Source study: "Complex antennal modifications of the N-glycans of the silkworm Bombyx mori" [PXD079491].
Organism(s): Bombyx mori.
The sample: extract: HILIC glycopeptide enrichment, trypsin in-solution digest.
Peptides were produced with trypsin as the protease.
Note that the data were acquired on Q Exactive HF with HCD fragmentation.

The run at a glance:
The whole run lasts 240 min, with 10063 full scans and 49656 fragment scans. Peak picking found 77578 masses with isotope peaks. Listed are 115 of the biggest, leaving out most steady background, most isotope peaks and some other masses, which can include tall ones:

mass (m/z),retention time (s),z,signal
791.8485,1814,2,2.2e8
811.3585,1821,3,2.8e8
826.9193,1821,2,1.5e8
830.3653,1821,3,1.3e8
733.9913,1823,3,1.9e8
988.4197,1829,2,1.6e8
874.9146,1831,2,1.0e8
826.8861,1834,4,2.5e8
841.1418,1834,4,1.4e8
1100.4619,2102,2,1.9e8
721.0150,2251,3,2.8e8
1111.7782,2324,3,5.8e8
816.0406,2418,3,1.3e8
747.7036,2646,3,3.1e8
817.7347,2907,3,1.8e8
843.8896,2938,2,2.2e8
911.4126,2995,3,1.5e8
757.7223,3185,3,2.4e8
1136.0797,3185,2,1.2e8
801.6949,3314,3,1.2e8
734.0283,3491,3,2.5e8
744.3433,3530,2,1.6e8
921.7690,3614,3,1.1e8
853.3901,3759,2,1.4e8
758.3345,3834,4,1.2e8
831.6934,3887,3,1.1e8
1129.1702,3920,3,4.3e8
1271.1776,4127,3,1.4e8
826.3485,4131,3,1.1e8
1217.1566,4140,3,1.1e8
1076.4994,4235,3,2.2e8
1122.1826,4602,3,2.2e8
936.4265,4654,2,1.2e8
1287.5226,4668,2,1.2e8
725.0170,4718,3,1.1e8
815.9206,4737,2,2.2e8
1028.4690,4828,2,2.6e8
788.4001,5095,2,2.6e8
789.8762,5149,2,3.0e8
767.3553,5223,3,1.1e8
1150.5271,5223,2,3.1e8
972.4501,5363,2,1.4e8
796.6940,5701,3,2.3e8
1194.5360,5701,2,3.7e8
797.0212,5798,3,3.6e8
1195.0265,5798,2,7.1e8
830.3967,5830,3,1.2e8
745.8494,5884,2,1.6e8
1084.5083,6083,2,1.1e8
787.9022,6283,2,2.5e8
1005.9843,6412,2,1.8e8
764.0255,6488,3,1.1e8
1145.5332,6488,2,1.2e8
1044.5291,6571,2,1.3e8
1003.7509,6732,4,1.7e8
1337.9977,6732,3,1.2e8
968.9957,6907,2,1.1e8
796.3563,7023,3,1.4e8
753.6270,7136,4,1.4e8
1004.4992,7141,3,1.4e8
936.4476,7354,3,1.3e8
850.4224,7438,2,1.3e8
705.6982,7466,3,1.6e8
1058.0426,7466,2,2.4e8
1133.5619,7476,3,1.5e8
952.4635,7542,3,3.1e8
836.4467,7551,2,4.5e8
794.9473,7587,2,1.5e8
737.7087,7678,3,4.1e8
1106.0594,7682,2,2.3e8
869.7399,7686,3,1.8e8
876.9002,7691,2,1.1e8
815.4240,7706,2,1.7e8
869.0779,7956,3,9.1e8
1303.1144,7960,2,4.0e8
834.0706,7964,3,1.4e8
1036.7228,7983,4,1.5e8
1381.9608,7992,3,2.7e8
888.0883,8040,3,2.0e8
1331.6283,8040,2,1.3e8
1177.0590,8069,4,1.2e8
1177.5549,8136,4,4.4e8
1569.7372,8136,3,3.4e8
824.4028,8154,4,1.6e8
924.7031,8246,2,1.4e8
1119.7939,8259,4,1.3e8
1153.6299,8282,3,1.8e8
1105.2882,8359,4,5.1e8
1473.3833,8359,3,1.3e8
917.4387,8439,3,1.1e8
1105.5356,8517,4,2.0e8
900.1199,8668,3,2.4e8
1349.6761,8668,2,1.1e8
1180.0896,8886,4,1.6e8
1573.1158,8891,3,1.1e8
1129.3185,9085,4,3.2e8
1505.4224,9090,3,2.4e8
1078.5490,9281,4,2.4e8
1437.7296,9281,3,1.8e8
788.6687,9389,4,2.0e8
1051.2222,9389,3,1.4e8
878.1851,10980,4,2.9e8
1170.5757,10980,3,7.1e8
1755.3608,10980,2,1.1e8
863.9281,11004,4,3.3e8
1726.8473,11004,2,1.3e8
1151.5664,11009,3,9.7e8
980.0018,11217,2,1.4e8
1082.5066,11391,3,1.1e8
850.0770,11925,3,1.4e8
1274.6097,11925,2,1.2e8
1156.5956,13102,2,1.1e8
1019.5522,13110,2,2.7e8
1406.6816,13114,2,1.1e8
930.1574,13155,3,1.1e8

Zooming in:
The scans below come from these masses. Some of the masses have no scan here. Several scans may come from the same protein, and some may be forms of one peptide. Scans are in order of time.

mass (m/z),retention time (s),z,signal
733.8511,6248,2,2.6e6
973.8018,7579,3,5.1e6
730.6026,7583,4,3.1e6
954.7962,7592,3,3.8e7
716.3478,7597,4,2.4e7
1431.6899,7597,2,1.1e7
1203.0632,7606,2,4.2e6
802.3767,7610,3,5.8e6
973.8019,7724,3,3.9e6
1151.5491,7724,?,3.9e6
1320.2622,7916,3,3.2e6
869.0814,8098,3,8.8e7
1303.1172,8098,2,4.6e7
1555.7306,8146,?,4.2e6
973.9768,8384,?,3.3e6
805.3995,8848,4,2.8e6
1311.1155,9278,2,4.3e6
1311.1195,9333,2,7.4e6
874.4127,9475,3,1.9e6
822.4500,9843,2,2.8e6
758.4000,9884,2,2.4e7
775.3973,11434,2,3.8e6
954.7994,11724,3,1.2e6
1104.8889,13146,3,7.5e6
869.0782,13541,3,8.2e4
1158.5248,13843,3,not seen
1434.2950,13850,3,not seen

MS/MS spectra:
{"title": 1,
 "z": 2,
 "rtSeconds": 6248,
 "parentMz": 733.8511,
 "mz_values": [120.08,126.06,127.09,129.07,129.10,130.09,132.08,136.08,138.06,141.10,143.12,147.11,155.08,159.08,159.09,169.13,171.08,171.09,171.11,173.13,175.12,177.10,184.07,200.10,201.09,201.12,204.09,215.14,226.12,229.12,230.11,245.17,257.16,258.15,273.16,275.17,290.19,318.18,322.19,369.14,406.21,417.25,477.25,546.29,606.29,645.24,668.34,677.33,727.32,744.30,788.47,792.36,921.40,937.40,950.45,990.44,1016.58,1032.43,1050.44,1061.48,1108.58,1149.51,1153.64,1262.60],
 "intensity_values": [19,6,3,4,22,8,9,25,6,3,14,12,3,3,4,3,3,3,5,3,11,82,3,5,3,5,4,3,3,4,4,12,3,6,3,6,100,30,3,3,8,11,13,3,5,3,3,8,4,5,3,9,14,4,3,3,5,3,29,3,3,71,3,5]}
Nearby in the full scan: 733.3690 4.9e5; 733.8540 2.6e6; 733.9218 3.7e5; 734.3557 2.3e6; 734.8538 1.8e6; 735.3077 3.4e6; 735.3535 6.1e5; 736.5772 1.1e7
Candidates, best first:
* [Carbamidomethyl]-FIVEEDAEAMQK, probability 80%
* something else, probability 20%
Protein: Troponin C (733030, Q1HPK1), if the peptide is right
Explained peaks:
m/z 147.11: y1+ +K
m/z 275.17: y2+ +Q
m/z 406.21: y3+ +M
m/z 477.25: y4+ +A
m/z 606.29: y5+ +E
m/z 677.33: y6+ +A
m/z 792.36: y7+ +D
m/z 921.40: y8+ +E
m/z 1050.44: y9+ +E
m/z 1149.51: y10+ +V
m/z 1262.60: y11+ +I
m/z 318.18: b2+ +[Carbamidomethyl]-FI
m/z 417.25: b3+ +V
m/z 546.29: b4+ +E
m/z 990.44: b8+
m/z 1061.48: b9+ +A
m/z 129.10: y1-H2O+
m/z 130.09: y1-NH3+
m/z 257.16: y2-H2O+
m/z 258.15: y2-NH3+
m/z 1032.43: y9-H2O+
m/z 177.10: a1+
m/z 290.19: a2+
m/z 201.09: int. AE
m/z 201.12: int. VE-CO
m/z 229.12: int. VE
m/z 120.08: imm F

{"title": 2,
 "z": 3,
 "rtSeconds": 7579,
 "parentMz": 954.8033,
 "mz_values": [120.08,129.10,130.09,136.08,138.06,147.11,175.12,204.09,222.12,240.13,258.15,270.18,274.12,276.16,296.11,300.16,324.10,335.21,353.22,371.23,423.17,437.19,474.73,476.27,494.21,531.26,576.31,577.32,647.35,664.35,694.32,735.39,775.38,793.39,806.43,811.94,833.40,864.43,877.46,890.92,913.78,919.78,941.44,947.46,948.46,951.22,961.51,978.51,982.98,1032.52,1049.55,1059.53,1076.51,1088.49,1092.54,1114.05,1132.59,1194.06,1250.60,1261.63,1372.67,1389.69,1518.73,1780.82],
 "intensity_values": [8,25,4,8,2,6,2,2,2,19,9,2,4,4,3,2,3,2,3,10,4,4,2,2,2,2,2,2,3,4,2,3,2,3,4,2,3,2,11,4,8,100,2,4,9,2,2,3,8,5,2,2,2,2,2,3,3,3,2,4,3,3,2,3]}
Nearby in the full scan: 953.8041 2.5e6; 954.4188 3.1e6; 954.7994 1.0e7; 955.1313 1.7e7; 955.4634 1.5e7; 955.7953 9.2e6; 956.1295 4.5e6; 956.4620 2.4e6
Candidates, best first:
* EKLC[Carbamidomethyl]YVALDFEQEMQTAAASTSLEK, probability 99%
Protein: Actin, muscle-type A2 (P07837)
Explained peaks:
m/z 147.11: y1+ +K
m/z 276.16: y2+ +E
m/z 476.27: y4+ +SL
m/z 577.32: y5+ +T
m/z 664.35: y6+ +S
m/z 735.39: y7+ +A
m/z 806.43: y8+ +A
m/z 877.46: y9+ +A
m/z 978.51: y10+ +T
m/z 258.15: b2+ +EK
m/z 371.23: b3+ +L
m/z 531.26: b4+ +C[Carbamidomethyl]
m/z 694.32: b5+ +Y
m/z 793.39: b6+ +V
m/z 864.43: b7+ +A
m/z 1092.54: b9+ +LD
m/z 1194.06: b21++
m/z 129.10: y1-H2O+
m/z 130.09: y1-NH3+
m/z 1076.51: y20-NH3++
m/z 240.13: b2-H2O+
m/z 353.22: b3-H2O+
m/z 775.38: b6-H2O+
m/z 300.16: int. ALD
m/z 423.17: int. C[Carbamidomethyl]YV
m/z 437.19: int. LC[Carbamidomethyl]Y
m/z 494.21: int. C[Carbamidomethyl]YVA
m/z 120.08: imm F
m/z 136.08: imm Y

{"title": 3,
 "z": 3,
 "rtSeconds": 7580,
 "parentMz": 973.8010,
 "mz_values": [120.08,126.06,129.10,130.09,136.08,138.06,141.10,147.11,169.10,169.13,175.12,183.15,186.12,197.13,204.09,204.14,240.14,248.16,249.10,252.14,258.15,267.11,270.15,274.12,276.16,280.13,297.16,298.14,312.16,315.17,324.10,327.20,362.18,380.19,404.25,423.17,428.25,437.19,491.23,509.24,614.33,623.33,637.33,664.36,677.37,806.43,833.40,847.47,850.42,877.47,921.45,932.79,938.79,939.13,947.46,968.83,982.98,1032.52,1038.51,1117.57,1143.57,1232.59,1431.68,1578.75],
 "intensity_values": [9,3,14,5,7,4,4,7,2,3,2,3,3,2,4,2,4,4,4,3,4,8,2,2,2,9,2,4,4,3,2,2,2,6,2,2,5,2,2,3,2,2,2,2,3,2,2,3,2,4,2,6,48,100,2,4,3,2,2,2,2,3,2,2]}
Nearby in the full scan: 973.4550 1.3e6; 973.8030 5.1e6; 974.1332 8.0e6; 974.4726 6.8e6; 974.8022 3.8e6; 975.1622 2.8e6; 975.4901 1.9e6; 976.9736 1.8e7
Candidates, best first:
* [Carbamidomethyl]-EKLC[Carbamidomethyl]YVALDFEQEMQTAAASTSLEK, probability 40%
* something else, probability 60%
Protein: Actin, muscle-type A2 (P07837), if the peptide is right
Explained peaks:
m/z 147.11: y1+ +K
m/z 276.16: y2+ +E
m/z 664.36: y6+
m/z 806.43: y8+ +AA
m/z 877.47: y9+ +A
m/z 315.17: b2+ +[Carbamidomethyl]-EK
m/z 428.25: b3+ +L
m/z 850.42: b6+ +C[Carbamidomethyl]YV
m/z 921.45: b7+ +A
m/z 129.10: y1-H2O+
m/z 130.09: y1-NH3+
m/z 258.15: y2-H2O+
m/z 297.16: b2-H2O+
m/z 298.14: b2-NH3+
m/z 120.08: imm F
m/z 136.08: imm Y

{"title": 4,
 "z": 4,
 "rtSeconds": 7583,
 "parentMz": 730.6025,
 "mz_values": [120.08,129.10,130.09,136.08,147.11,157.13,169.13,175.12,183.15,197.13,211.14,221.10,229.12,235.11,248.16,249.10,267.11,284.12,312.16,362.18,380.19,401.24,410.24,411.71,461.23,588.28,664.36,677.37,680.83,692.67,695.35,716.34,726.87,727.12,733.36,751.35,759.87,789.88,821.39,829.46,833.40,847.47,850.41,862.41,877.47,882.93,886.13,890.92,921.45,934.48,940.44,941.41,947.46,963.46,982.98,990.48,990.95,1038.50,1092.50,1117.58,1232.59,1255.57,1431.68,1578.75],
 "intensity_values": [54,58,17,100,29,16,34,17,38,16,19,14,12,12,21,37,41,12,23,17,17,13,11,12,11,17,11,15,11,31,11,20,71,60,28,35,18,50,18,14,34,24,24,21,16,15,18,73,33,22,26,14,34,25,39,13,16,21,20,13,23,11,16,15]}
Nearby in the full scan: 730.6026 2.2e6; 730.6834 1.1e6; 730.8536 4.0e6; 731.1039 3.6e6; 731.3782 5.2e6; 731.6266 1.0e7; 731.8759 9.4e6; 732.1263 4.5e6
Candidates, best first:
* [Carbamidomethyl]-EKLC[Carbamidomethyl]YVALDFEQEMQTAAASTSLEK, probability 30%
* something else, probability 70%
Protein: Actin, muscle-type A2 (P07837), if the peptide is right
Explained peaks:
m/z 147.11: y1+ +K
m/z 664.36: y6+
m/z 588.28: b4+
m/z 751.35: b5+ +Y
m/z 850.41: b6+ +V
m/z 921.45: b7+ +A
m/z 461.23: b7++
m/z 129.10: y1-H2O+
m/z 130.09: y1-NH3+
m/z 410.24: b3-H2O+
m/z 120.08: imm F
m/z 136.08: imm Y

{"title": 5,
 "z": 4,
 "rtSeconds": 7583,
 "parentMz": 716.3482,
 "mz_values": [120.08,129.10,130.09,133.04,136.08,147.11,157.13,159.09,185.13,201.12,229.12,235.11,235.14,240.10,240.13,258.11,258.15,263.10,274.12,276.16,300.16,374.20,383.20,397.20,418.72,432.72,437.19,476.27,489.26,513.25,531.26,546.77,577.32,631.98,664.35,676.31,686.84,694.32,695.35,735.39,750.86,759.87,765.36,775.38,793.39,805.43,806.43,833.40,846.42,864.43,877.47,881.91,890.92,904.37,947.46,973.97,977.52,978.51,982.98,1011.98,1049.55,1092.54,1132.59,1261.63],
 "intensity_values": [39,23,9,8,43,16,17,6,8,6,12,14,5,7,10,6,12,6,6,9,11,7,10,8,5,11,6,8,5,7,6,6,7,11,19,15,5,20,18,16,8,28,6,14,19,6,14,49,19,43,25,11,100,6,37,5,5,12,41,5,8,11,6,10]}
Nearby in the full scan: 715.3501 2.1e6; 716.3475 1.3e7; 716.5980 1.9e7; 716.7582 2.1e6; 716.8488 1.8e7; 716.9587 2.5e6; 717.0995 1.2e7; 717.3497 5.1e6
The same neutral mass as scan 2, in a different charge state and at about the same time. Recurring here: that scan's y2+, y4+, y5+, y6+, y7+, y8+, y9+ and y10+.
Candidates, best first:
* EKLC[Carbamidomethyl]YVALDFEQEMQTAAASTSLEK, probability 99%
Protein: Actin, muscle-type A2 (P07837)
Explained peaks:
m/z 147.11: y1+ +K
m/z 276.16: y2+ +E
m/z 476.27: y4+ +SL
m/z 577.32: y5+ +T
m/z 664.35: y6+ +S
m/z 735.39: y7+ +A
m/z 806.43: y8+ +A
m/z 877.47: y9+ +A
m/z 978.51: y10+ +T
m/z 258.15: b2+ +EK
m/z 531.26: b4+ +LC[Carbamidomethyl]
m/z 694.32: b5+ +Y
m/z 793.39: b6+ +V
m/z 397.20: b6++
m/z 864.43: b7+ +A
m/z 432.72: b7++
m/z 977.52: b8+ +L
m/z 489.26: b8++
m/z 1092.54: b9+ +D
m/z 546.77: b9++
m/z 129.10: y1-H2O+
m/z 130.09: y1-NH3+
m/z 240.13: b2-H2O+
m/z 513.25: b4-H2O+
m/z 676.31: b5-H2O+
m/z 775.38: b6-H2O+
m/z 846.42: b7-H2O+
m/z 157.13: int. AL-CO
m/z 185.13: int. AL
m/z 201.12: int. SL
m/z 229.12: int. LD
m/z 235.11: int. DF-CO
m/z 240.10: int. EQ-H2O
m/z 258.11: int. EQ
m/z 263.10: int. DF
m/z 274.12: int. LC[Carbamidomethyl]
m/z 300.16: int. ALD
m/z 437.19: int. LC[Carbamidomethyl]Y
m/z 120.08: imm F
m/z 133.04: imm C(cam)
m/z 136.08: imm Y

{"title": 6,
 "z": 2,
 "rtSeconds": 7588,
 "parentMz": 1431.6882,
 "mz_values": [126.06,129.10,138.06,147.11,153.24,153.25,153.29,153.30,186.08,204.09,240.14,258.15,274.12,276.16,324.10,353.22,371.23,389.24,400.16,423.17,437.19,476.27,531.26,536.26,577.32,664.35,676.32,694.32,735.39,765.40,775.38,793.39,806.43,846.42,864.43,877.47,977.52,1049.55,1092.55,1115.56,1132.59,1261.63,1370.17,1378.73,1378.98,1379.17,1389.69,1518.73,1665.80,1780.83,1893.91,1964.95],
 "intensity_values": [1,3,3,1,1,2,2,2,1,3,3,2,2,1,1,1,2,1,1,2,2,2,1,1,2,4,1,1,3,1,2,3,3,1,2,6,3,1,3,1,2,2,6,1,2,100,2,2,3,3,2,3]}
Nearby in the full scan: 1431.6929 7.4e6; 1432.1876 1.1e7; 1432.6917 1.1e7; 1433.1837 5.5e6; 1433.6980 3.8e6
Same neutral mass as scan 5, at another charge and at about the same time. Recurring here: that scan's y1+, y2+, y4+, y5+, y6+, y7+, y8+ and y9+.
Candidates, best first:
* EKLC[Carbamidomethyl]YVALDFEQEMQTAAASTSLEK, probability 99%
Protein: Actin, muscle-type A2 (P07837)
Explained peaks:
m/z 147.11: y1+ +K
m/z 276.16: y2+ +E
m/z 389.24: y3+ +L
m/z 476.27: y4+ +S
m/z 577.32: y5+ +T
m/z 664.35: y6+ +S
m/z 735.39: y7+ +A
m/z 806.43: y8+ +A
m/z 877.47: y9+ +A
m/z 258.15: b2+ +EK
m/z 371.23: b3+ +L
m/z 531.26: b4+ +C[Carbamidomethyl]
m/z 694.32: b5+ +Y
m/z 793.39: b6+ +V
m/z 864.43: b7+ +A
m/z 977.52: b8+ +L
m/z 1092.55: b9+ +D
m/z 129.10: y1-H2O+
m/z 240.14: b2-H2O+
m/z 353.22: b3-H2O+
m/z 676.32: b5-H2O+
m/z 775.38: b6-H2O+
m/z 846.42: b7-H2O+
m/z 765.40: a6+
m/z 423.17: int. C[Carbamidomethyl]YV
m/z 437.19: int. LC[Carbamidomethyl]Y
m/z 536.26: int. LC[Carbamidomethyl]YV

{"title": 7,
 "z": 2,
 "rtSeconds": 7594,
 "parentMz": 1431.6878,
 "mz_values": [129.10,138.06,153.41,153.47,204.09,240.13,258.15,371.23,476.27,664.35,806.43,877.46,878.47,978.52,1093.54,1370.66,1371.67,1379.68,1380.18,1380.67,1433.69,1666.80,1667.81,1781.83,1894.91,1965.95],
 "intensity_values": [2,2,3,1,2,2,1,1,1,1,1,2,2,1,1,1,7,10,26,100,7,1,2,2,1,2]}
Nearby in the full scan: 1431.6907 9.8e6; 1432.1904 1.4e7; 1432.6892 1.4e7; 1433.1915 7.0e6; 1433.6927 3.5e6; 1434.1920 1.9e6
The same precursor as scan 6 and at about the same time. The peaks in common include that scan's b2+, b3+, y4+, y6+, y8+ and y9+.
Candidates, best first:
* EKLC[Carbamidomethyl]YVALDFEQEMQTAAASTSLEK, probability 90%
Protein: Actin, muscle-type A2 (P07837)
Explained peaks:
m/z 476.27: y4+
m/z 664.35: y6+ +ST
m/z 806.43: y8+ +AA
m/z 877.46: y9+ +A
m/z 978.52: y10+ +T
m/z 258.15: b2+ +EK
m/z 371.23: b3+ +L
m/z 129.10: y1-H2O+
m/z 240.13: b2-H2O+
m/z 878.47: y9+ isotope

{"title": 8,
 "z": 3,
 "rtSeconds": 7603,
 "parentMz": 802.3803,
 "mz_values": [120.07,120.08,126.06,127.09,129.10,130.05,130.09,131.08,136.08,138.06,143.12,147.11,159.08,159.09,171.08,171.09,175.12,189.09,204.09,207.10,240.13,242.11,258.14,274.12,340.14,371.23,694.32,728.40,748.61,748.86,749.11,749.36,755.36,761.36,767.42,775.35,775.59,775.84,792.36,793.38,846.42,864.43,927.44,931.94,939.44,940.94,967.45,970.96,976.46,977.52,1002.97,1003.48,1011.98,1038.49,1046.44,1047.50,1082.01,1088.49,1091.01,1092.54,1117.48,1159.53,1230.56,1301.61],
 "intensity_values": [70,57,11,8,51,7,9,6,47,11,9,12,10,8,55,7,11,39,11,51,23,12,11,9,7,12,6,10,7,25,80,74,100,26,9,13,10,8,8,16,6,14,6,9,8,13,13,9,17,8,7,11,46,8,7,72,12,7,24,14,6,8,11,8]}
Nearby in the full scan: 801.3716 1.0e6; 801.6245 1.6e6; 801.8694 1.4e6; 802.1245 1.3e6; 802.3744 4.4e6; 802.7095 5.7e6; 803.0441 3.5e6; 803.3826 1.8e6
Against scan 6, the neutral mass is about 457.24 Da lighter. Shared peaks include that scan's b2+, b3+, b5+, b7+ and b9+.
Candidates, best first:
* EKLC[Carbamidomethyl]YVALDFEQEMQTAAAST, probability 99%
Protein: Actin, muscle-type A2 (P07837)
Explained peaks:
m/z 120.07: y1+ +T
m/z 207.10: y2+ +S
m/z 258.14: b2+ +EK
m/z 371.23: b3+ +L
m/z 694.32: b5+ +C[Carbamidomethyl]Y
m/z 864.43: b7+ +VA
m/z 1092.54: b9+ +LD
m/z 748.86: b12++ +FEQ
m/z 189.09: y2-H2O+
m/z 240.13: b2-H2O+
m/z 846.42: b7-H2O+
m/z 120.08: imm F
m/z 136.08: imm Y

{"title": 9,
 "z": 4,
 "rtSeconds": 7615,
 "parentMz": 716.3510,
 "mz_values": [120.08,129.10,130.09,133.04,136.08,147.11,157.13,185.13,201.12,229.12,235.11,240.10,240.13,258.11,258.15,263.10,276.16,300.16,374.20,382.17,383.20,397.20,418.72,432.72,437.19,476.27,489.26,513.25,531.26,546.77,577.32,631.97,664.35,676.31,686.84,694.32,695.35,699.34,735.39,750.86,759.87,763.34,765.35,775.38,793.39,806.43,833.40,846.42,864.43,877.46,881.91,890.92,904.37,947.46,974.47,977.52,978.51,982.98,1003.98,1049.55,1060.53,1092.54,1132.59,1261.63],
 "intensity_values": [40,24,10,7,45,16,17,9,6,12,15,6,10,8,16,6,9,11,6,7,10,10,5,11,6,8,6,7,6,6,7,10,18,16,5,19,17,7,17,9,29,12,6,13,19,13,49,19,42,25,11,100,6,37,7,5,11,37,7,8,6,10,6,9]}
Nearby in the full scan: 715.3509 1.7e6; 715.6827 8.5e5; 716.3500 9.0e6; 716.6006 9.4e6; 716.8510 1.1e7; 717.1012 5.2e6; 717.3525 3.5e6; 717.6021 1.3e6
The same precursor as scan 5. The peaks in common include scan 5's y2+, y4+, y5+, y6+, y7+, y8+, y9+ and y10+.
Candidates, best first:
* EKLC[Carbamidomethyl]YVALDFEQEMQTAAASTSLEK, probability 99%
Protein: Actin, muscle-type A2 (P07837)
Explained peaks:
m/z 147.11: y1+ +K
m/z 276.16: y2+ +E
m/z 476.27: y4+ +SL
m/z 577.32: y5+ +T
m/z 664.35: y6+ +S
m/z 735.39: y7+ +A
m/z 806.43: y8+ +A
m/z 877.46: y9+ +A
m/z 978.51: y10+ +T
m/z 258.15: b2+ +EK
m/z 531.26: b4+ +LC[Carbamidomethyl]
m/z 694.32: b5+ +Y
m/z 793.39: b6+ +V
m/z 397.20: b6++
m/z 864.43: b7+ +A
m/z 432.72: b7++
m/z 977.52: b8+ +L
m/z 489.26: b8++
m/z 1092.54: b9+ +D
m/z 546.77: b9++
m/z 129.10: y1-H2O+
m/z 130.09: y1-NH3+
m/z 240.13: b2-H2O+
m/z 513.25: b4-H2O+
m/z 676.31: b5-H2O+
m/z 775.38: b6-H2O+
m/z 846.42: b7-H2O+
m/z 157.13: int. AL-CO
m/z 185.13: int. AL
m/z 201.12: int. SL
m/z 229.12: int. LD
m/z 235.11: int. DF-CO
m/z 240.10: int. EQ-H2O
m/z 258.11: int. EQ
m/z 263.10: int. DF
m/z 300.16: int. ALD
m/z 437.19: int. LC[Carbamidomethyl]Y
m/z 120.08: imm F
m/z 133.04: imm C(cam)
m/z 136.08: imm Y

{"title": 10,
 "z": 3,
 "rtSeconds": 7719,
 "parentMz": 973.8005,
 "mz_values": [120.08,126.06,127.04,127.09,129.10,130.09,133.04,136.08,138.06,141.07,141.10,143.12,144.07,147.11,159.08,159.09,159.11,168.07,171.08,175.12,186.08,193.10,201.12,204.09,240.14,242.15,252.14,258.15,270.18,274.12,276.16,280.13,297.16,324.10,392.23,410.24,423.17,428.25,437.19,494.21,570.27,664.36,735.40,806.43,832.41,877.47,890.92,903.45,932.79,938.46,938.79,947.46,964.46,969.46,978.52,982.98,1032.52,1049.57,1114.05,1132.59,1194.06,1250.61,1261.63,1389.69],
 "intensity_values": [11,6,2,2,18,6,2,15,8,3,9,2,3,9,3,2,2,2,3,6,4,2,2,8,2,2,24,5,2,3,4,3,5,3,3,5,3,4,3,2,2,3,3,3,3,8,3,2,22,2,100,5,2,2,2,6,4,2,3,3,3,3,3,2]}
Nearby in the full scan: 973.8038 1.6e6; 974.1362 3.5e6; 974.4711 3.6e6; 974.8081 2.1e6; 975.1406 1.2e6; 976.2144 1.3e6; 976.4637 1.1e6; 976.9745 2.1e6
Candidates, best first:
* [Carbamidomethyl]-EKLC[Carbamidomethyl]YVALDFEQEMQTAAASTSLEK, probability 35%
* something else, probability 65%
Protein: Actin, muscle-type A2 (P07837), if the peptide is right
Explained peaks:
m/z 147.11: y1+ +K
m/z 276.16: y2+ +E
m/z 664.36: y6+
m/z 735.40: y7+ +A
m/z 806.43: y8+ +A
m/z 877.47: y9+ +A
m/z 978.52: y10+ +T
m/z 428.25: b3+ +[Carbamidomethyl]-EKL
m/z 129.10: y1-H2O+
m/z 130.09: y1-NH3+
m/z 258.15: y2-H2O+
m/z 297.16: b2-H2O+
m/z 410.24: b3-H2O+
m/z 570.27: b4-H2O+
m/z 832.41: b6-H2O+
m/z 903.45: b7-H2O+
m/z 159.08: a1+
m/z 423.17: int. C[Carbamidomethyl]YV
m/z 437.19: int. LC[Carbamidomethyl]Y
m/z 494.21: int. C[Carbamidomethyl]YVA
m/z 120.08: imm F
m/z 133.04: imm C(cam)
m/z 136.08: imm Y

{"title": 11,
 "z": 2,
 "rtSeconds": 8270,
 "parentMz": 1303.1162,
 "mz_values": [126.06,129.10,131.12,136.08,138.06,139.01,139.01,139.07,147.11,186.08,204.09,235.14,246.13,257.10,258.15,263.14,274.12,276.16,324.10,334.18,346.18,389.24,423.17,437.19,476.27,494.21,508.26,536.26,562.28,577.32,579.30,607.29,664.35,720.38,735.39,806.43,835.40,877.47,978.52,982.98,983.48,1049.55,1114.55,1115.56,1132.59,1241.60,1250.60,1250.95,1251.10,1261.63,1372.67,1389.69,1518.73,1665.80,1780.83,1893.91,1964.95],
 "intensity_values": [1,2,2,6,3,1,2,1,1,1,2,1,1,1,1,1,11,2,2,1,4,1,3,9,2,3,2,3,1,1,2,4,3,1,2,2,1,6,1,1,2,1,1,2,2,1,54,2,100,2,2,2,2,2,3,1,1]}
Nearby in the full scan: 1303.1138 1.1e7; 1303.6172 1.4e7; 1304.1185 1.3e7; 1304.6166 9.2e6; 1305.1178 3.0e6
Compared with scan 7, the neutral mass is about 257.14 Da lighter. Recurring here: that scan's y4+, y6+, y8+, y9+ and y10+.
Candidates, best first:
* LC[Carbamidomethyl]YVALDFEQEMQTAAASTSLEK, probability 99%
Protein: Actin, muscle-type A2 (P07837)
Explained peaks:
m/z 147.11: y1+ +K
m/z 276.16: y2+ +E
m/z 389.24: y3+ +L
m/z 476.27: y4+ +S
m/z 577.32: y5+ +T
m/z 664.35: y6+ +S
m/z 735.39: y7+ +A
m/z 806.43: y8+ +A
m/z 877.47: y9+ +A
m/z 978.52: y10+ +T
m/z 274.12: b2+ +LC[Carbamidomethyl]
m/z 437.19: b3+ +Y
m/z 536.26: b4+ +V
m/z 607.29: b5+ +A
m/z 720.38: b6+ +L
m/z 835.40: b7+ +D
m/z 129.10: y1-H2O+
m/z 258.15: y2-H2O+
m/z 246.13: a2+
m/z 508.26: a4+
m/z 579.30: a5+
m/z 334.18: int. YVA
m/z 423.17: int. C[Carbamidomethyl]YV
m/z 494.21: int. C[Carbamidomethyl]YVA
m/z 136.08: imm Y

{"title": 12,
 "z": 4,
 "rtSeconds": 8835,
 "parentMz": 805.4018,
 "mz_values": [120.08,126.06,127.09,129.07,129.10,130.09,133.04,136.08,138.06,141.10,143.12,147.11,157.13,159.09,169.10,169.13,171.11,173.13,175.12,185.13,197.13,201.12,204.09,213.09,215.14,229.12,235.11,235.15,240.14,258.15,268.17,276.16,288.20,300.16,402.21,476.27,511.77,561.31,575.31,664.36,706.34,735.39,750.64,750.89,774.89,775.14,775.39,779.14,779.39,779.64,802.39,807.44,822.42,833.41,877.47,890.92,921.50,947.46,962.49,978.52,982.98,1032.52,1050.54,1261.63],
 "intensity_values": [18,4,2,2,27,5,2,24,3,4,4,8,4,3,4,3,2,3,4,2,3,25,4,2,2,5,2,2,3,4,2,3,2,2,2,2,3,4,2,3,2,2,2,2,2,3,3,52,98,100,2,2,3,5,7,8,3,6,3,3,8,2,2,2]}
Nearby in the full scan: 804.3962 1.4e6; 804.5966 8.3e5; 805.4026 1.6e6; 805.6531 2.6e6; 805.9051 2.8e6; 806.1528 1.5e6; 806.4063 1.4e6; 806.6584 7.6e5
Compared with scan 2, this peptide measures about 356.19 Da heavier. Recurring here: scan 2's y1+, y2+, y4+, y6+, y7+, y9+ and y10+.
Candidates, best first:
* DIKEKLC[Carbamidomethyl]YVALDFEQEMQTAAASTSLEK, probability 90%
Protein: Actin, muscle-type A2 (P07837)
Explained peaks:
m/z 147.11: y1+ +K
m/z 276.16: y2+ +E
m/z 476.27: y4+ +SL
m/z 664.36: y6+ +ST
m/z 735.39: y7+ +A
m/z 877.47: y9+ +AA
m/z 978.52: y10+ +T
m/z 229.12: b2+ +DI
m/z 1050.54: b8+
m/z 575.31: b9++ +V
m/z 129.10: y1-H2O+
m/z 130.09: y1-NH3+
m/z 258.15: y2-H2O+
m/z 1032.52: b8-H2O+
m/z 982.98: b16-NH3++
m/z 201.12: a2+
m/z 300.16: int. ALD
m/z 120.08: imm F
m/z 133.04: imm C(cam)
m/z 136.08: imm Y

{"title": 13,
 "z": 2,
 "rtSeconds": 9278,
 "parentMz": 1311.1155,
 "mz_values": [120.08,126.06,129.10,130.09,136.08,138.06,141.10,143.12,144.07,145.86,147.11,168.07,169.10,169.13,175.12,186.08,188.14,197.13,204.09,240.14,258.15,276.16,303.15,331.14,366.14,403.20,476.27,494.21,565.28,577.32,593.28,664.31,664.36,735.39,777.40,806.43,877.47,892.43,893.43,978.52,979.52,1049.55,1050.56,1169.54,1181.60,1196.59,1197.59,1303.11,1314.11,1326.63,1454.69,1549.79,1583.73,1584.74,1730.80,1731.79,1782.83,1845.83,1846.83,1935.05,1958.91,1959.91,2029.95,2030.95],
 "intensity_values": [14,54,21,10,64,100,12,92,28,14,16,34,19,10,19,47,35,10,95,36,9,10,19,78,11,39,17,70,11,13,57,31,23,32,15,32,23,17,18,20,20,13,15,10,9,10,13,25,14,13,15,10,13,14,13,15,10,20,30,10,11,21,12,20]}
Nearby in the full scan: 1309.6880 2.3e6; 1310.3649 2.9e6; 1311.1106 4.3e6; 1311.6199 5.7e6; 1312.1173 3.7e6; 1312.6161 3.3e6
Relative to scan 11, the neutral mass is about 16.00 Da heavier. Shared peaks include that scan's y1+, y2+, y4+, y5+, y7+, y8+, y9+ and y10+.
Candidates, best first:
* LC[Carbamidomethyl]YVALDFEQEM[Oxidation]QTAAASTSLEK, probability 90%
Protein: Actin, muscle-type A2 (P07837)
Explained peaks:
m/z 147.11: y1+ +K
m/z 276.16: y2+ +E
m/z 476.27: y4+ +SL
m/z 577.32: y5+ +T
m/z 735.39: y7+ +AS
m/z 806.43: y8+ +A
m/z 877.47: y9+ +A
m/z 978.52: y10+ +T
m/z 129.10: y1-H2O+
m/z 130.09: y1-NH3+
m/z 258.15: y2-H2O+
m/z 120.08: imm F
m/z 136.08: imm Y
m/z 979.52: y10+ isotope

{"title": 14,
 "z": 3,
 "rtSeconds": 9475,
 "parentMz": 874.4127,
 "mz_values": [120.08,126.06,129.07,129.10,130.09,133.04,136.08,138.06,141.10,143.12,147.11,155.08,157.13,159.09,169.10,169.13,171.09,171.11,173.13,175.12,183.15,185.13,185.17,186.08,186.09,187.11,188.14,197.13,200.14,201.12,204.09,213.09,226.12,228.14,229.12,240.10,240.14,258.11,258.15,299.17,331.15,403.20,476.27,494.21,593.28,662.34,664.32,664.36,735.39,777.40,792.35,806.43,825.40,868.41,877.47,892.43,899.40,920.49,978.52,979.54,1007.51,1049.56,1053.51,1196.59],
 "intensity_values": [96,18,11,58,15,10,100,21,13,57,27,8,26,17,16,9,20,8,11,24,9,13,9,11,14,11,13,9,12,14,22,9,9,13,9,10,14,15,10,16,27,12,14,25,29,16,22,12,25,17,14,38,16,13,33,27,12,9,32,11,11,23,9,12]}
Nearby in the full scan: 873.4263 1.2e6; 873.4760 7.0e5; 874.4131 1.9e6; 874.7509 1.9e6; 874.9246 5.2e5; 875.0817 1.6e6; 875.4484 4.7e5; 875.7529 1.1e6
The same neutral mass as scan 13, in a different charge state, but 3 min later. The peaks in common include that scan's y1+, y4+, y7+, y8+, y9+ and y10+.
Candidates, best first:
* LC[Carbamidomethyl]YVALDFEQEM[Oxidation]QTAAASTSLEK, probability 90%
Protein: Actin, muscle-type A2 (P07837)
Explained peaks:
m/z 147.11: y1+ +K
m/z 476.27: y4+ +SLE
m/z 735.39: y7+ +AST
m/z 806.43: y8+ +A
m/z 877.47: y9+ +A
m/z 978.52: y10+ +T
m/z 129.10: y1-H2O+
m/z 130.09: y1-NH3+
m/z 258.15: y2-H2O+
m/z 868.41: precursor-H2O+++
m/z 494.21: int. C[Carbamidomethyl]YVA
m/z 120.08: imm F
m/z 133.04: imm C(cam)
m/z 136.08: imm Y

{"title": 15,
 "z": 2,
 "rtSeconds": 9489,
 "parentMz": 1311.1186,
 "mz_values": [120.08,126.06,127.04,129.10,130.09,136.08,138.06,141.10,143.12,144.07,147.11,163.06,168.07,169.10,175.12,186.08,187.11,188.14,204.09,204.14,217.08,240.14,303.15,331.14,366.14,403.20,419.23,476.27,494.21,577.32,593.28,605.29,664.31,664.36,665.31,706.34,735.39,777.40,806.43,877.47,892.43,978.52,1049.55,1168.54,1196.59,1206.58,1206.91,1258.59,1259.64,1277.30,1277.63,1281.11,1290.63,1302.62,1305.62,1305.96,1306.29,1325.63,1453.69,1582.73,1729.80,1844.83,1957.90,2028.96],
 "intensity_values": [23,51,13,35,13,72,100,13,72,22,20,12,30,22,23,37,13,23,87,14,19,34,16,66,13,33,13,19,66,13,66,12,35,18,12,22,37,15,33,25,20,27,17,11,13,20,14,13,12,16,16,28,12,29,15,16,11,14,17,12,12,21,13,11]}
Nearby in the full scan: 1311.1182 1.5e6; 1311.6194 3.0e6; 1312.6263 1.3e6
Same precursor as scan 13, but 4 min later. Recurring here: scan 13's y1+, y4+, y5+, y7+, y8+, y9+ and y10+.
Candidates, best first:
* LC[Carbamidomethyl]YVALDFEQEM[Oxidation]QTAAASTSLEK, probability 90%
Protein: Actin, muscle-type A2 (P07837)
Explained peaks:
m/z 147.11: y1+ +K
m/z 476.27: y4+ +SLE
m/z 577.32: y5+ +T
m/z 664.36: y6+ +S
m/z 735.39: y7+ +A
m/z 806.43: y8+ +A
m/z 877.47: y9+ +A
m/z 978.52: y10+ +T
m/z 129.10: y1-H2O+
m/z 130.09: y1-NH3+
m/z 494.21: int. C[Carbamidomethyl]YVA
m/z 120.08: imm F
m/z 136.08: imm Y

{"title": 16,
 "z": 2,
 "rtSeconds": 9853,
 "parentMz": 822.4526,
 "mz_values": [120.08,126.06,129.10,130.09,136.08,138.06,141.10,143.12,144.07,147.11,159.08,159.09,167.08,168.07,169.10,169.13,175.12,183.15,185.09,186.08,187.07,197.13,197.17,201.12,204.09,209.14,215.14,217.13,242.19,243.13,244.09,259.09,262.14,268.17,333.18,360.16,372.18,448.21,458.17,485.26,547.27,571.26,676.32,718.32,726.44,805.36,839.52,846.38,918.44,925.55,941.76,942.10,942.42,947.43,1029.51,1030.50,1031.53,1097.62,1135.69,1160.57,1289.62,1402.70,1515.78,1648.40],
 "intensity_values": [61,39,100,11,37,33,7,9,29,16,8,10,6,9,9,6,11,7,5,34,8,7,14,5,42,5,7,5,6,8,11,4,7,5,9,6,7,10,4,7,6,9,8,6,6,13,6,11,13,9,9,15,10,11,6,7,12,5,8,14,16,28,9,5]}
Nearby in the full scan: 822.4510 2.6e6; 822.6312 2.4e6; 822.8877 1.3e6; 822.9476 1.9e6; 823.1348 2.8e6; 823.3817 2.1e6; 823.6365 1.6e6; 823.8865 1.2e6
Candidates, best first:
* KILEELIEEVDADK, probability 99%
Protein: Troponin C (733030, Q1HPK1)
Explained peaks:
m/z 147.11: y1+ +K
m/z 262.14: y2+ +D
m/z 333.18: y3+ +A
m/z 448.21: y4+ +D
m/z 547.27: y5+ +V
m/z 676.32: y6+ +E
m/z 805.36: y7+ +E
m/z 918.44: y8+ +I
m/z 1031.53: y9+ +L
m/z 1160.57: y10+ +E
m/z 1289.62: y11+ +E
m/z 1402.70: y12+ +L
m/z 1515.78: y13+ +I
m/z 242.19: b2+ +KI
m/z 726.44: b6+
m/z 839.52: b7+ +I
m/z 1097.62: b9+ +EE
m/z 129.10: y1-H2O+
m/z 130.09: y1-NH3+
m/z 372.18: int. LEE
m/z 485.26: int. ILEE

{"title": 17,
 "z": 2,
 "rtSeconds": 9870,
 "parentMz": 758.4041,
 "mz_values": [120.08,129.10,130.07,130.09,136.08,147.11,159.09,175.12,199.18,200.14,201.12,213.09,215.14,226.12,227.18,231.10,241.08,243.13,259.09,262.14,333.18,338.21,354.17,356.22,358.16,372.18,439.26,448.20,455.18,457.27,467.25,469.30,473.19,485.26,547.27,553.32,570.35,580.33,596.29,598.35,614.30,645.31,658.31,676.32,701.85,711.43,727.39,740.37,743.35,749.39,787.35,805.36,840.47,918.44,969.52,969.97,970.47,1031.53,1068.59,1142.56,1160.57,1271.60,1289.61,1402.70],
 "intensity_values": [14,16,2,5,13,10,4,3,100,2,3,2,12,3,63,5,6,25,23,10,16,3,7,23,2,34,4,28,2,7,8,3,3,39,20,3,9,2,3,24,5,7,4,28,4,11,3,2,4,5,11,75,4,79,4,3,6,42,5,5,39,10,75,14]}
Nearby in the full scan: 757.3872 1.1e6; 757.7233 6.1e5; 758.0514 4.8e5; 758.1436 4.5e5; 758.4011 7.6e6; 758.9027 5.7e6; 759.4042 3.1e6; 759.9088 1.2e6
Against scan 16, this peptide measures about 128.10 Da lighter. Shared peaks include that scan's y5+, y6+, y7+, y8+, y9+, y10+, y11+ and y12+. Shifted by that mass: that scan's b6+ to 598.35 (b5+ here), b7+ to 711.43 (b6+ here), b9+ to 969.52 (b8+ here).
Candidates, best first:
* ILEELIEEVDADK, probability 99%
Protein: Troponin C (733030, Q1HPK1)
Explained peaks:
m/z 147.11: y1+ +K
m/z 262.14: y2+ +D
m/z 333.18: y3+ +A
m/z 448.20: y4+ +D
m/z 547.27: y5+ +V
m/z 676.32: y6+ +E
m/z 805.36: y7+ +E
m/z 918.44: y8+ +I
m/z 1031.53: y9+ +L
m/z 1160.57: y10+ +E
m/z 1289.61: y11+ +E
m/z 645.31: y11++
m/z 1402.70: y12+ +L
m/z 701.85: y12++
m/z 227.18: b2+ +IL
m/z 356.22: b3+ +E
m/z 485.26: b4+ +E
m/z 598.35: b5+ +L
m/z 711.43: b6+ +I
m/z 840.47: b7+ +E
m/z 969.52: b8+ +E
m/z 1068.59: b9+ +V
m/z 129.10: y1-H2O+
m/z 130.09: y1-NH3+
m/z 658.31: y6-H2O+
m/z 787.35: y7-H2O+
m/z 1142.56: y10-H2O+
m/z 1271.60: y11-H2O+
m/z 338.21: b3-H2O+
m/z 467.25: b4-H2O+
m/z 580.33: b5-H2O+
m/z 199.18: a2+
m/z 457.27: a4+
m/z 570.35: a5+
m/z 749.39: precursor-H2O++
m/z 215.14: int. LE-CO
m/z 231.10: int. EE-CO
m/z 241.08: int. EE-H2O
m/z 243.13: int. LE
m/z 259.09: int. EE
m/z 354.17: int. LEE-H2O
m/z 358.16: int. EEV
m/z 372.18: int. LEE
m/z 473.19: int. EEVD

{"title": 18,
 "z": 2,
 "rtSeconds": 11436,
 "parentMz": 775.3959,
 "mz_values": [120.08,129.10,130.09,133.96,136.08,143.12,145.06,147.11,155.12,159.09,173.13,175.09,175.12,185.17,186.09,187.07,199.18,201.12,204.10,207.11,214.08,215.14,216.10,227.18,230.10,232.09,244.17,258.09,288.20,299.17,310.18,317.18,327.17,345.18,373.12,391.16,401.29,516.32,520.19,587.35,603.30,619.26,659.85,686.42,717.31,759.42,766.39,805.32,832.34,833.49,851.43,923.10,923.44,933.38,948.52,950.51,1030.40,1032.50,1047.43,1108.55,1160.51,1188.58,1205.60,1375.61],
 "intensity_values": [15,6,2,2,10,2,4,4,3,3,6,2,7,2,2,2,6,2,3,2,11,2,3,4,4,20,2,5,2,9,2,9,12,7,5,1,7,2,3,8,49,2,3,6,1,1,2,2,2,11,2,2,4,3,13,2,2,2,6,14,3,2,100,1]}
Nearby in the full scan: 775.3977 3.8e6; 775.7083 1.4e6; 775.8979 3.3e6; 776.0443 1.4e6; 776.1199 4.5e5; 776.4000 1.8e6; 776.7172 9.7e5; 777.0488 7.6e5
Candidates, best first:
* SGSIPC[Carbamidomethyl]DFVADILR, probability 99%
Protein: Troponin C (733030, Q1HPK1)
Explained peaks:
m/z 175.12: y1+ +R
m/z 288.20: y2+ +L
m/z 401.29: y3+ +I
m/z 516.32: y4+ +D
m/z 587.35: y5+ +A
m/z 686.42: y6+ +V
m/z 833.49: y7+ +F
m/z 948.52: y8+ +D
m/z 1108.55: y9+ +C[Carbamidomethyl]
m/z 1205.60: y10+ +P
m/z 603.30: y10++
m/z 659.85: y11++ +I
m/z 145.06: b2+ +SG
m/z 232.09: b3+ +S
m/z 345.18: b4+ +I
m/z 1188.58: y10-NH3+
m/z 214.08: b3-H2O+
m/z 327.17: b4-H2O+
m/z 204.10: a3+
m/z 317.18: a4+
m/z 766.39: precursor-H2O++
m/z 173.13: int. SI-CO
m/z 187.07: int. AD
m/z 199.18: int. IL-CO
m/z 201.12: int. SI
m/z 227.18: int. IL
m/z 230.10: int. PC[Carbamidomethyl]-CO
m/z 258.09: int. PC[Carbamidomethyl]
m/z 373.12: int. PC[Carbamidomethyl]D
m/z 520.19: int. PC[Carbamidomethyl]DF
m/z 619.26: int. PC[Carbamidomethyl]DFV
m/z 120.08: imm F

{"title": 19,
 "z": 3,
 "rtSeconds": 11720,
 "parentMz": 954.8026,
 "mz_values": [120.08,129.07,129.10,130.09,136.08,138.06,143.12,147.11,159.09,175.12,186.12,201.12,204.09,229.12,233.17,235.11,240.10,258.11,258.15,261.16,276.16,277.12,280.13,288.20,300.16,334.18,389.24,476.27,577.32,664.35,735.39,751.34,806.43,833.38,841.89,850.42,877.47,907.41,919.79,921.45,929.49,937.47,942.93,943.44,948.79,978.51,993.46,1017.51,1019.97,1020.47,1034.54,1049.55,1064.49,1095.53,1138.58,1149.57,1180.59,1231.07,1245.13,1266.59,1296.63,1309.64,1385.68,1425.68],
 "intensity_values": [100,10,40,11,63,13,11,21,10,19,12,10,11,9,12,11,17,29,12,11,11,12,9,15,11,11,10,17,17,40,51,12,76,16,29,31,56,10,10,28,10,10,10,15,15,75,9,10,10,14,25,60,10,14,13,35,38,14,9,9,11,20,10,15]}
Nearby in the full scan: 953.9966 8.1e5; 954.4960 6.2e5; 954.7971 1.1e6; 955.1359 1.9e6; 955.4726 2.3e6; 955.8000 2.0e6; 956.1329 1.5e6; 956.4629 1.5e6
The same precursor as scan 2, but 69 min later. Shared peaks include scan 2's y2+, y4+, y5+, y6+, y7+, y8+, y9+ and y10+.
Candidates, best first:
* EKLC[Carbamidomethyl]YVALDFEQEMQTAAASTSLEK, probability 99%
Protein: Actin, muscle-type A2 (P07837)
Explained peaks:
m/z 147.11: y1+ +K
m/z 276.16: y2+ +E
m/z 389.24: y3+ +L
m/z 476.27: y4+ +S
m/z 577.32: y5+ +T
m/z 664.35: y6+ +S
m/z 735.39: y7+ +A
m/z 806.43: y8+ +A
m/z 877.47: y9+ +A
m/z 978.51: y10+ +T
m/z 943.44: y17++
m/z 258.15: b2+ +EK
m/z 942.93: b15++
m/z 993.46: b16++ +T
m/z 1064.49: b18++ +AA
m/z 129.10: y1-H2O+
m/z 130.09: y1-NH3+
m/z 1019.97: b17-H2O++
m/z 1020.47: b17-NH3++
m/z 948.79: precursor-H2O+++
m/z 201.12: int. SL
m/z 229.12: int. LD
m/z 240.10: int. EQ-H2O
m/z 258.11: int. EQ
m/z 277.12: int. FE
m/z 300.16: int. ALD
m/z 334.18: int. YVA
m/z 120.08: imm F
m/z 136.08: imm Y

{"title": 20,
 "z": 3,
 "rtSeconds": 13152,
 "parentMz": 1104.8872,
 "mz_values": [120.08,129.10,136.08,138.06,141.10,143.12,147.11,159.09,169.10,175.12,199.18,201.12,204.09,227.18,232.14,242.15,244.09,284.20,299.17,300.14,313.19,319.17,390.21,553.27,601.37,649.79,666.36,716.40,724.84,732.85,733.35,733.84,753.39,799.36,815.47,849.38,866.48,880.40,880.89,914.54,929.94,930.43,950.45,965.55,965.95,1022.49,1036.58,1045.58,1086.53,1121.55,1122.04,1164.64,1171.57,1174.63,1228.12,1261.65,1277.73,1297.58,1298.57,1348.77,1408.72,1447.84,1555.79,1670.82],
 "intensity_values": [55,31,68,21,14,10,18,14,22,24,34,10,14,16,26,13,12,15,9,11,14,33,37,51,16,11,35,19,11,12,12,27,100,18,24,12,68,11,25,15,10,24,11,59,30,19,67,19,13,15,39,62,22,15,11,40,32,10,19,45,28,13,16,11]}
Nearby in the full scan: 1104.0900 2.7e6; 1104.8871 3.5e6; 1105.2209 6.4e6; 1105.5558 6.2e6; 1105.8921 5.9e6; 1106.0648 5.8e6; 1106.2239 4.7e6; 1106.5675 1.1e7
Candidates, best first:
* MTQIMFETFNC[Carbamidomethyl]PAMYVAIQAVLSLYASGR, probability 99%
Protein: Actin, muscle-type A2 (P07837)
Explained peaks:
m/z 175.12: y1+ +R
m/z 232.14: y2+ +G
m/z 319.17: y3+ +S
m/z 390.21: y4+ +A
m/z 553.27: y5+ +Y
m/z 666.36: y6+ +L
m/z 753.39: y7+ +S
m/z 866.48: y8+ +L
m/z 965.55: y9+ +V
m/z 1036.58: y10+ +A
m/z 1164.64: y11+ +Q
m/z 1277.73: y12+ +I
m/z 1348.77: y13+ +A
m/z 1447.84: y14+ +V
m/z 141.10: int. PA-CO
m/z 169.10: int. PA
m/z 201.12: int. LS
m/z 242.15: int. QI
m/z 284.20: int. VAI
m/z 299.17: int. QAV
m/z 300.14: int. PAM
m/z 313.19: int. AIQ
m/z 120.08: imm F
m/z 136.08: imm Y

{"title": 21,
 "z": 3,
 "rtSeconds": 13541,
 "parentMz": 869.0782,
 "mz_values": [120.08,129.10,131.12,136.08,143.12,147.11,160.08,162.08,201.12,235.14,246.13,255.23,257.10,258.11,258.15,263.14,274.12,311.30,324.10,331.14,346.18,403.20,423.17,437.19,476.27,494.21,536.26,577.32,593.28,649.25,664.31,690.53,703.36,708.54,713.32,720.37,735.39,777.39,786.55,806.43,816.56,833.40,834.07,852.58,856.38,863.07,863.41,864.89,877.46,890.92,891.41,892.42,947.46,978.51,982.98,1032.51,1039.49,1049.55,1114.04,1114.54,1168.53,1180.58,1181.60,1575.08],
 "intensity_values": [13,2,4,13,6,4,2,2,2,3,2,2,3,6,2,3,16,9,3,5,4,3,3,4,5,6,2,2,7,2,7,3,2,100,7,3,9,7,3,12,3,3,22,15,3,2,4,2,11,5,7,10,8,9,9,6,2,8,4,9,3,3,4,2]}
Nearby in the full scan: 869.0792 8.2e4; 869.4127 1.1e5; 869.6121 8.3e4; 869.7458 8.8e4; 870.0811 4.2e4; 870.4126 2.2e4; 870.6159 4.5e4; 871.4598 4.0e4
The same neutral mass as scan 11, at another charge, but 88 min later. Recurring here: scan 11's b6+, y1+, y4+, y5+, y7+, y8+, y9+ and y10+.
Candidates, best first:
* LC[Carbamidomethyl]YVALDFEQEMQTAAASTSLEK, probability 99%
Protein: Actin, muscle-type A2 (P07837)
Explained peaks:
m/z 147.11: y1+ +K
m/z 476.27: y4+ +SLE
m/z 577.32: y5+ +T
m/z 735.39: y7+ +AS
m/z 806.43: y8+ +A
m/z 877.46: y9+ +A
m/z 978.51: y10+ +T
m/z 274.12: b2+ +LC[Carbamidomethyl]
m/z 437.19: b3+ +Y
m/z 536.26: b4+ +V
m/z 720.37: b6+ +AL
m/z 129.10: y1-H2O+
m/z 258.15: y2-H2O+
m/z 246.13: a2+
m/z 863.07: precursor-H2O+++
m/z 863.41: precursor-NH3+++
m/z 423.17: int. C[Carbamidomethyl]YV
m/z 494.21: int. C[Carbamidomethyl]YVA
m/z 120.08: imm F
m/z 136.08: imm Y

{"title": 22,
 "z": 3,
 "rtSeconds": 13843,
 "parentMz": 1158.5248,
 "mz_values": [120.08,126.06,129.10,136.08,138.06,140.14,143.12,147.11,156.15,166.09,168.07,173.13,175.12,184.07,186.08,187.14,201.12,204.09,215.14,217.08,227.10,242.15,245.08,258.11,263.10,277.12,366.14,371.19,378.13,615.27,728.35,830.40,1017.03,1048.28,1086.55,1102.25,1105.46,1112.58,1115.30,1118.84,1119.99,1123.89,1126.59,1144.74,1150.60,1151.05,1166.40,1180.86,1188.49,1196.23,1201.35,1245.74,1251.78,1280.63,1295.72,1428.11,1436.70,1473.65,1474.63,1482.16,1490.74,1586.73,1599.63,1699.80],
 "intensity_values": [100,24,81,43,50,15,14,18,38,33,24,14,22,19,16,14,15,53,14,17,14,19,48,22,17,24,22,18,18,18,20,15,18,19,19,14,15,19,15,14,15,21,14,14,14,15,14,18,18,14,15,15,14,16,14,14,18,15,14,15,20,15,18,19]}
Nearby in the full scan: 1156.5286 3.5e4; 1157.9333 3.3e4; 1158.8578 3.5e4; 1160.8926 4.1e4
Candidates, best first:
* ELDEQLTDDELDGLIQEIDTDGSGTVDFDEF, probability 60%
* something else, probability 40%
Protein: Troponin C (733030, Q1HPK1), if the peptide is right
Explained peaks:
m/z 166.09: y1+ +F
m/z 615.27: b5+
m/z 728.35: b6+ +L
m/z 1188.49: b10+
m/z 1473.65: b13+ +LDG
m/z 1586.73: b14+ +L
m/z 1699.80: b15+ +I
m/z 277.12: y2-H2O+
m/z 215.14: a2+
m/z 120.08: imm F

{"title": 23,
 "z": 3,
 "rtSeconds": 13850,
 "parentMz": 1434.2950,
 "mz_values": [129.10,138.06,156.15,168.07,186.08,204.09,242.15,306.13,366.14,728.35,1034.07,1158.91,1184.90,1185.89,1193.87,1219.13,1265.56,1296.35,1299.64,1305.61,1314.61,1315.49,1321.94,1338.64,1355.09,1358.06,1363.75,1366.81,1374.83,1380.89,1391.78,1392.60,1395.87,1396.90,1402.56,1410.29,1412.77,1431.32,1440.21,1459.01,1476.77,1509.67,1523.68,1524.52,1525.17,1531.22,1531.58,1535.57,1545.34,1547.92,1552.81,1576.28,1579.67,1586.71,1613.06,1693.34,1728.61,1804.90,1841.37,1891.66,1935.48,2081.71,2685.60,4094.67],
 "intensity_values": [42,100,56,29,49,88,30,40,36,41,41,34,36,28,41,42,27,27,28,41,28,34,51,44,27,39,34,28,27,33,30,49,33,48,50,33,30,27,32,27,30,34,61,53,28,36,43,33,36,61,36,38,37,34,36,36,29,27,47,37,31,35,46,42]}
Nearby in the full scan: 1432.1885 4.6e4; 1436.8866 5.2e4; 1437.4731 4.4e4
Candidates, best first:
* ELDEQLTDDELDGLIQEIDTDGSGTVDFDEFM[Oxidation]EMMTGE picked at isotope +2, probability 25%
* ELDEQLTDDELDGLIQEIDTDGSGTVDFDEFMEMM[Oxidation]TGE picked at isotope +2, probability 15%
* ELDEQLTDDELDGLIQEIDTDGSGTVDFDEFMEM[Oxidation]MTGE picked at isotope +2, probability 15%
* something else, probability 45%
The doubt is over which residue is modified.
Protein: Troponin C (733030, Q1HPK1), if the peptide is right
Explained peaks (first sequence):
m/z 306.13: y3+ +TGE
m/z 728.35: b6+
m/z 1586.71: b14+
m/z 4094.67: b36+

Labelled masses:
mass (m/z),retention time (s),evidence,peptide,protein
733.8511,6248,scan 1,[Carbamidomethyl]-FIVEEDAEAMQK (uncertain),"Troponin C (Q1HPK1), if the peptide is right"
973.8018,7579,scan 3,[Carbamidomethyl]-EKLC[Carbamidomethyl]YVALDFEQEMQTAAASTSLEK (only a guess),"Actin, muscle-type A2 (P07837), if the peptide is right"
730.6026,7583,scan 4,[Carbamidomethyl]-EKLC[Carbamidomethyl]YVALDFEQEMQTAAASTSLEK (only a guess),"Actin, muscle-type A2 (P07837), if the peptide is right"
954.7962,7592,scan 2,EKLC[Carbamidomethyl]YVALDFEQEMQTAAASTSLEK,"Actin, muscle-type A2 (P07837)"
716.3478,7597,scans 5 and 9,EKLC[Carbamidomethyl]YVALDFEQEMQTAAASTSLEK,"Actin, muscle-type A2 (P07837)"
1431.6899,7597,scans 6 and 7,EKLC[Carbamidomethyl]YVALDFEQEMQTAAASTSLEK,"Actin, muscle-type A2 (P07837)"
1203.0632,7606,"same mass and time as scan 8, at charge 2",EKLC[Carbamidomethyl]YVALDFEQEMQTAAAST,"Actin, muscle-type A2 (P07837)"
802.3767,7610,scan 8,EKLC[Carbamidomethyl]YVALDFEQEMQTAAAST,"Actin, muscle-type A2 (P07837)"
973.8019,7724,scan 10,[Carbamidomethyl]-EKLC[Carbamidomethyl]YVALDFEQEMQTAAASTSLEK (only a guess),"Actin, muscle-type A2 (P07837), if the peptide is right"
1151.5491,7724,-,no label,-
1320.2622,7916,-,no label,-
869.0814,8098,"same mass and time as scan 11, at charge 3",LC[Carbamidomethyl]YVALDFEQEMQTAAASTSLEK,"Actin, muscle-type A2 (P07837)"
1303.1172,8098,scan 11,LC[Carbamidomethyl]YVALDFEQEMQTAAASTSLEK,"Actin, muscle-type A2 (P07837)"
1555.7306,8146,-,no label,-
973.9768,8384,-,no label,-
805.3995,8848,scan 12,DIKEKLC[Carbamidomethyl]YVALDFEQEMQTAAASTSLEK,"Actin, muscle-type A2 (P07837)"
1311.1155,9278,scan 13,LC[Carbamidomethyl]YVALDFEQEM[Oxidation]QTAAASTSLEK,"Actin, muscle-type A2 (P07837)"
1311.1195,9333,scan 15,LC[Carbamidomethyl]YVALDFEQEM[Oxidation]QTAAASTSLEK,"Actin, muscle-type A2 (P07837)"
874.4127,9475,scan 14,LC[Carbamidomethyl]YVALDFEQEM[Oxidation]QTAAASTSLEK,"Actin, muscle-type A2 (P07837)"
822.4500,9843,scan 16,KILEELIEEVDADK,Troponin C (Q1HPK1)
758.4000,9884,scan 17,ILEELIEEVDADK,Troponin C (Q1HPK1)
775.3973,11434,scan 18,SGSIPC[Carbamidomethyl]DFVADILR,Troponin C (Q1HPK1)
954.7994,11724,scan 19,EKLC[Carbamidomethyl]YVALDFEQEMQTAAASTSLEK,"Actin, muscle-type A2 (P07837)"
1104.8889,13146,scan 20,MTQIMFETFNC[Carbamidomethyl]PAMYVAIQAVLSLYASGR,"Actin, muscle-type A2 (P07837)"
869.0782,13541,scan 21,LC[Carbamidomethyl]YVALDFEQEMQTAAASTSLEK,"Actin, muscle-type A2 (P07837)"
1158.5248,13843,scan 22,ELDEQLTDDELDGLIQEIDTDGSGTVDFDEF (uncertain),"Troponin C (Q1HPK1), if the peptide is right"
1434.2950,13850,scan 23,ELDEQLTDDELDGLIQEIDTDGSGTVDFDEFM[Oxidation]EMMTGE picked at isotope +2 (only a guess),"Troponin C (Q1HPK1), if the peptide is right"

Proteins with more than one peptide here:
- Scans 2, 5, 6, 7, 8, 9, 11, 12, 13, 14, 15, 19, 20 and 21: 5 peptides of Actin, muscle-type A2 (P07837). These scans cover residues 120-148 and 212-239 of its 376 residues. Scans 3, 4 and 10 may belong here too.
- Scans 16, 17 and 18: 3 peptides of Troponin C (733030, Q1HPK1). These scans cover residues 32-45 and 54-67 of its 159 residues. Scans 1, 22 and 23 may belong here too.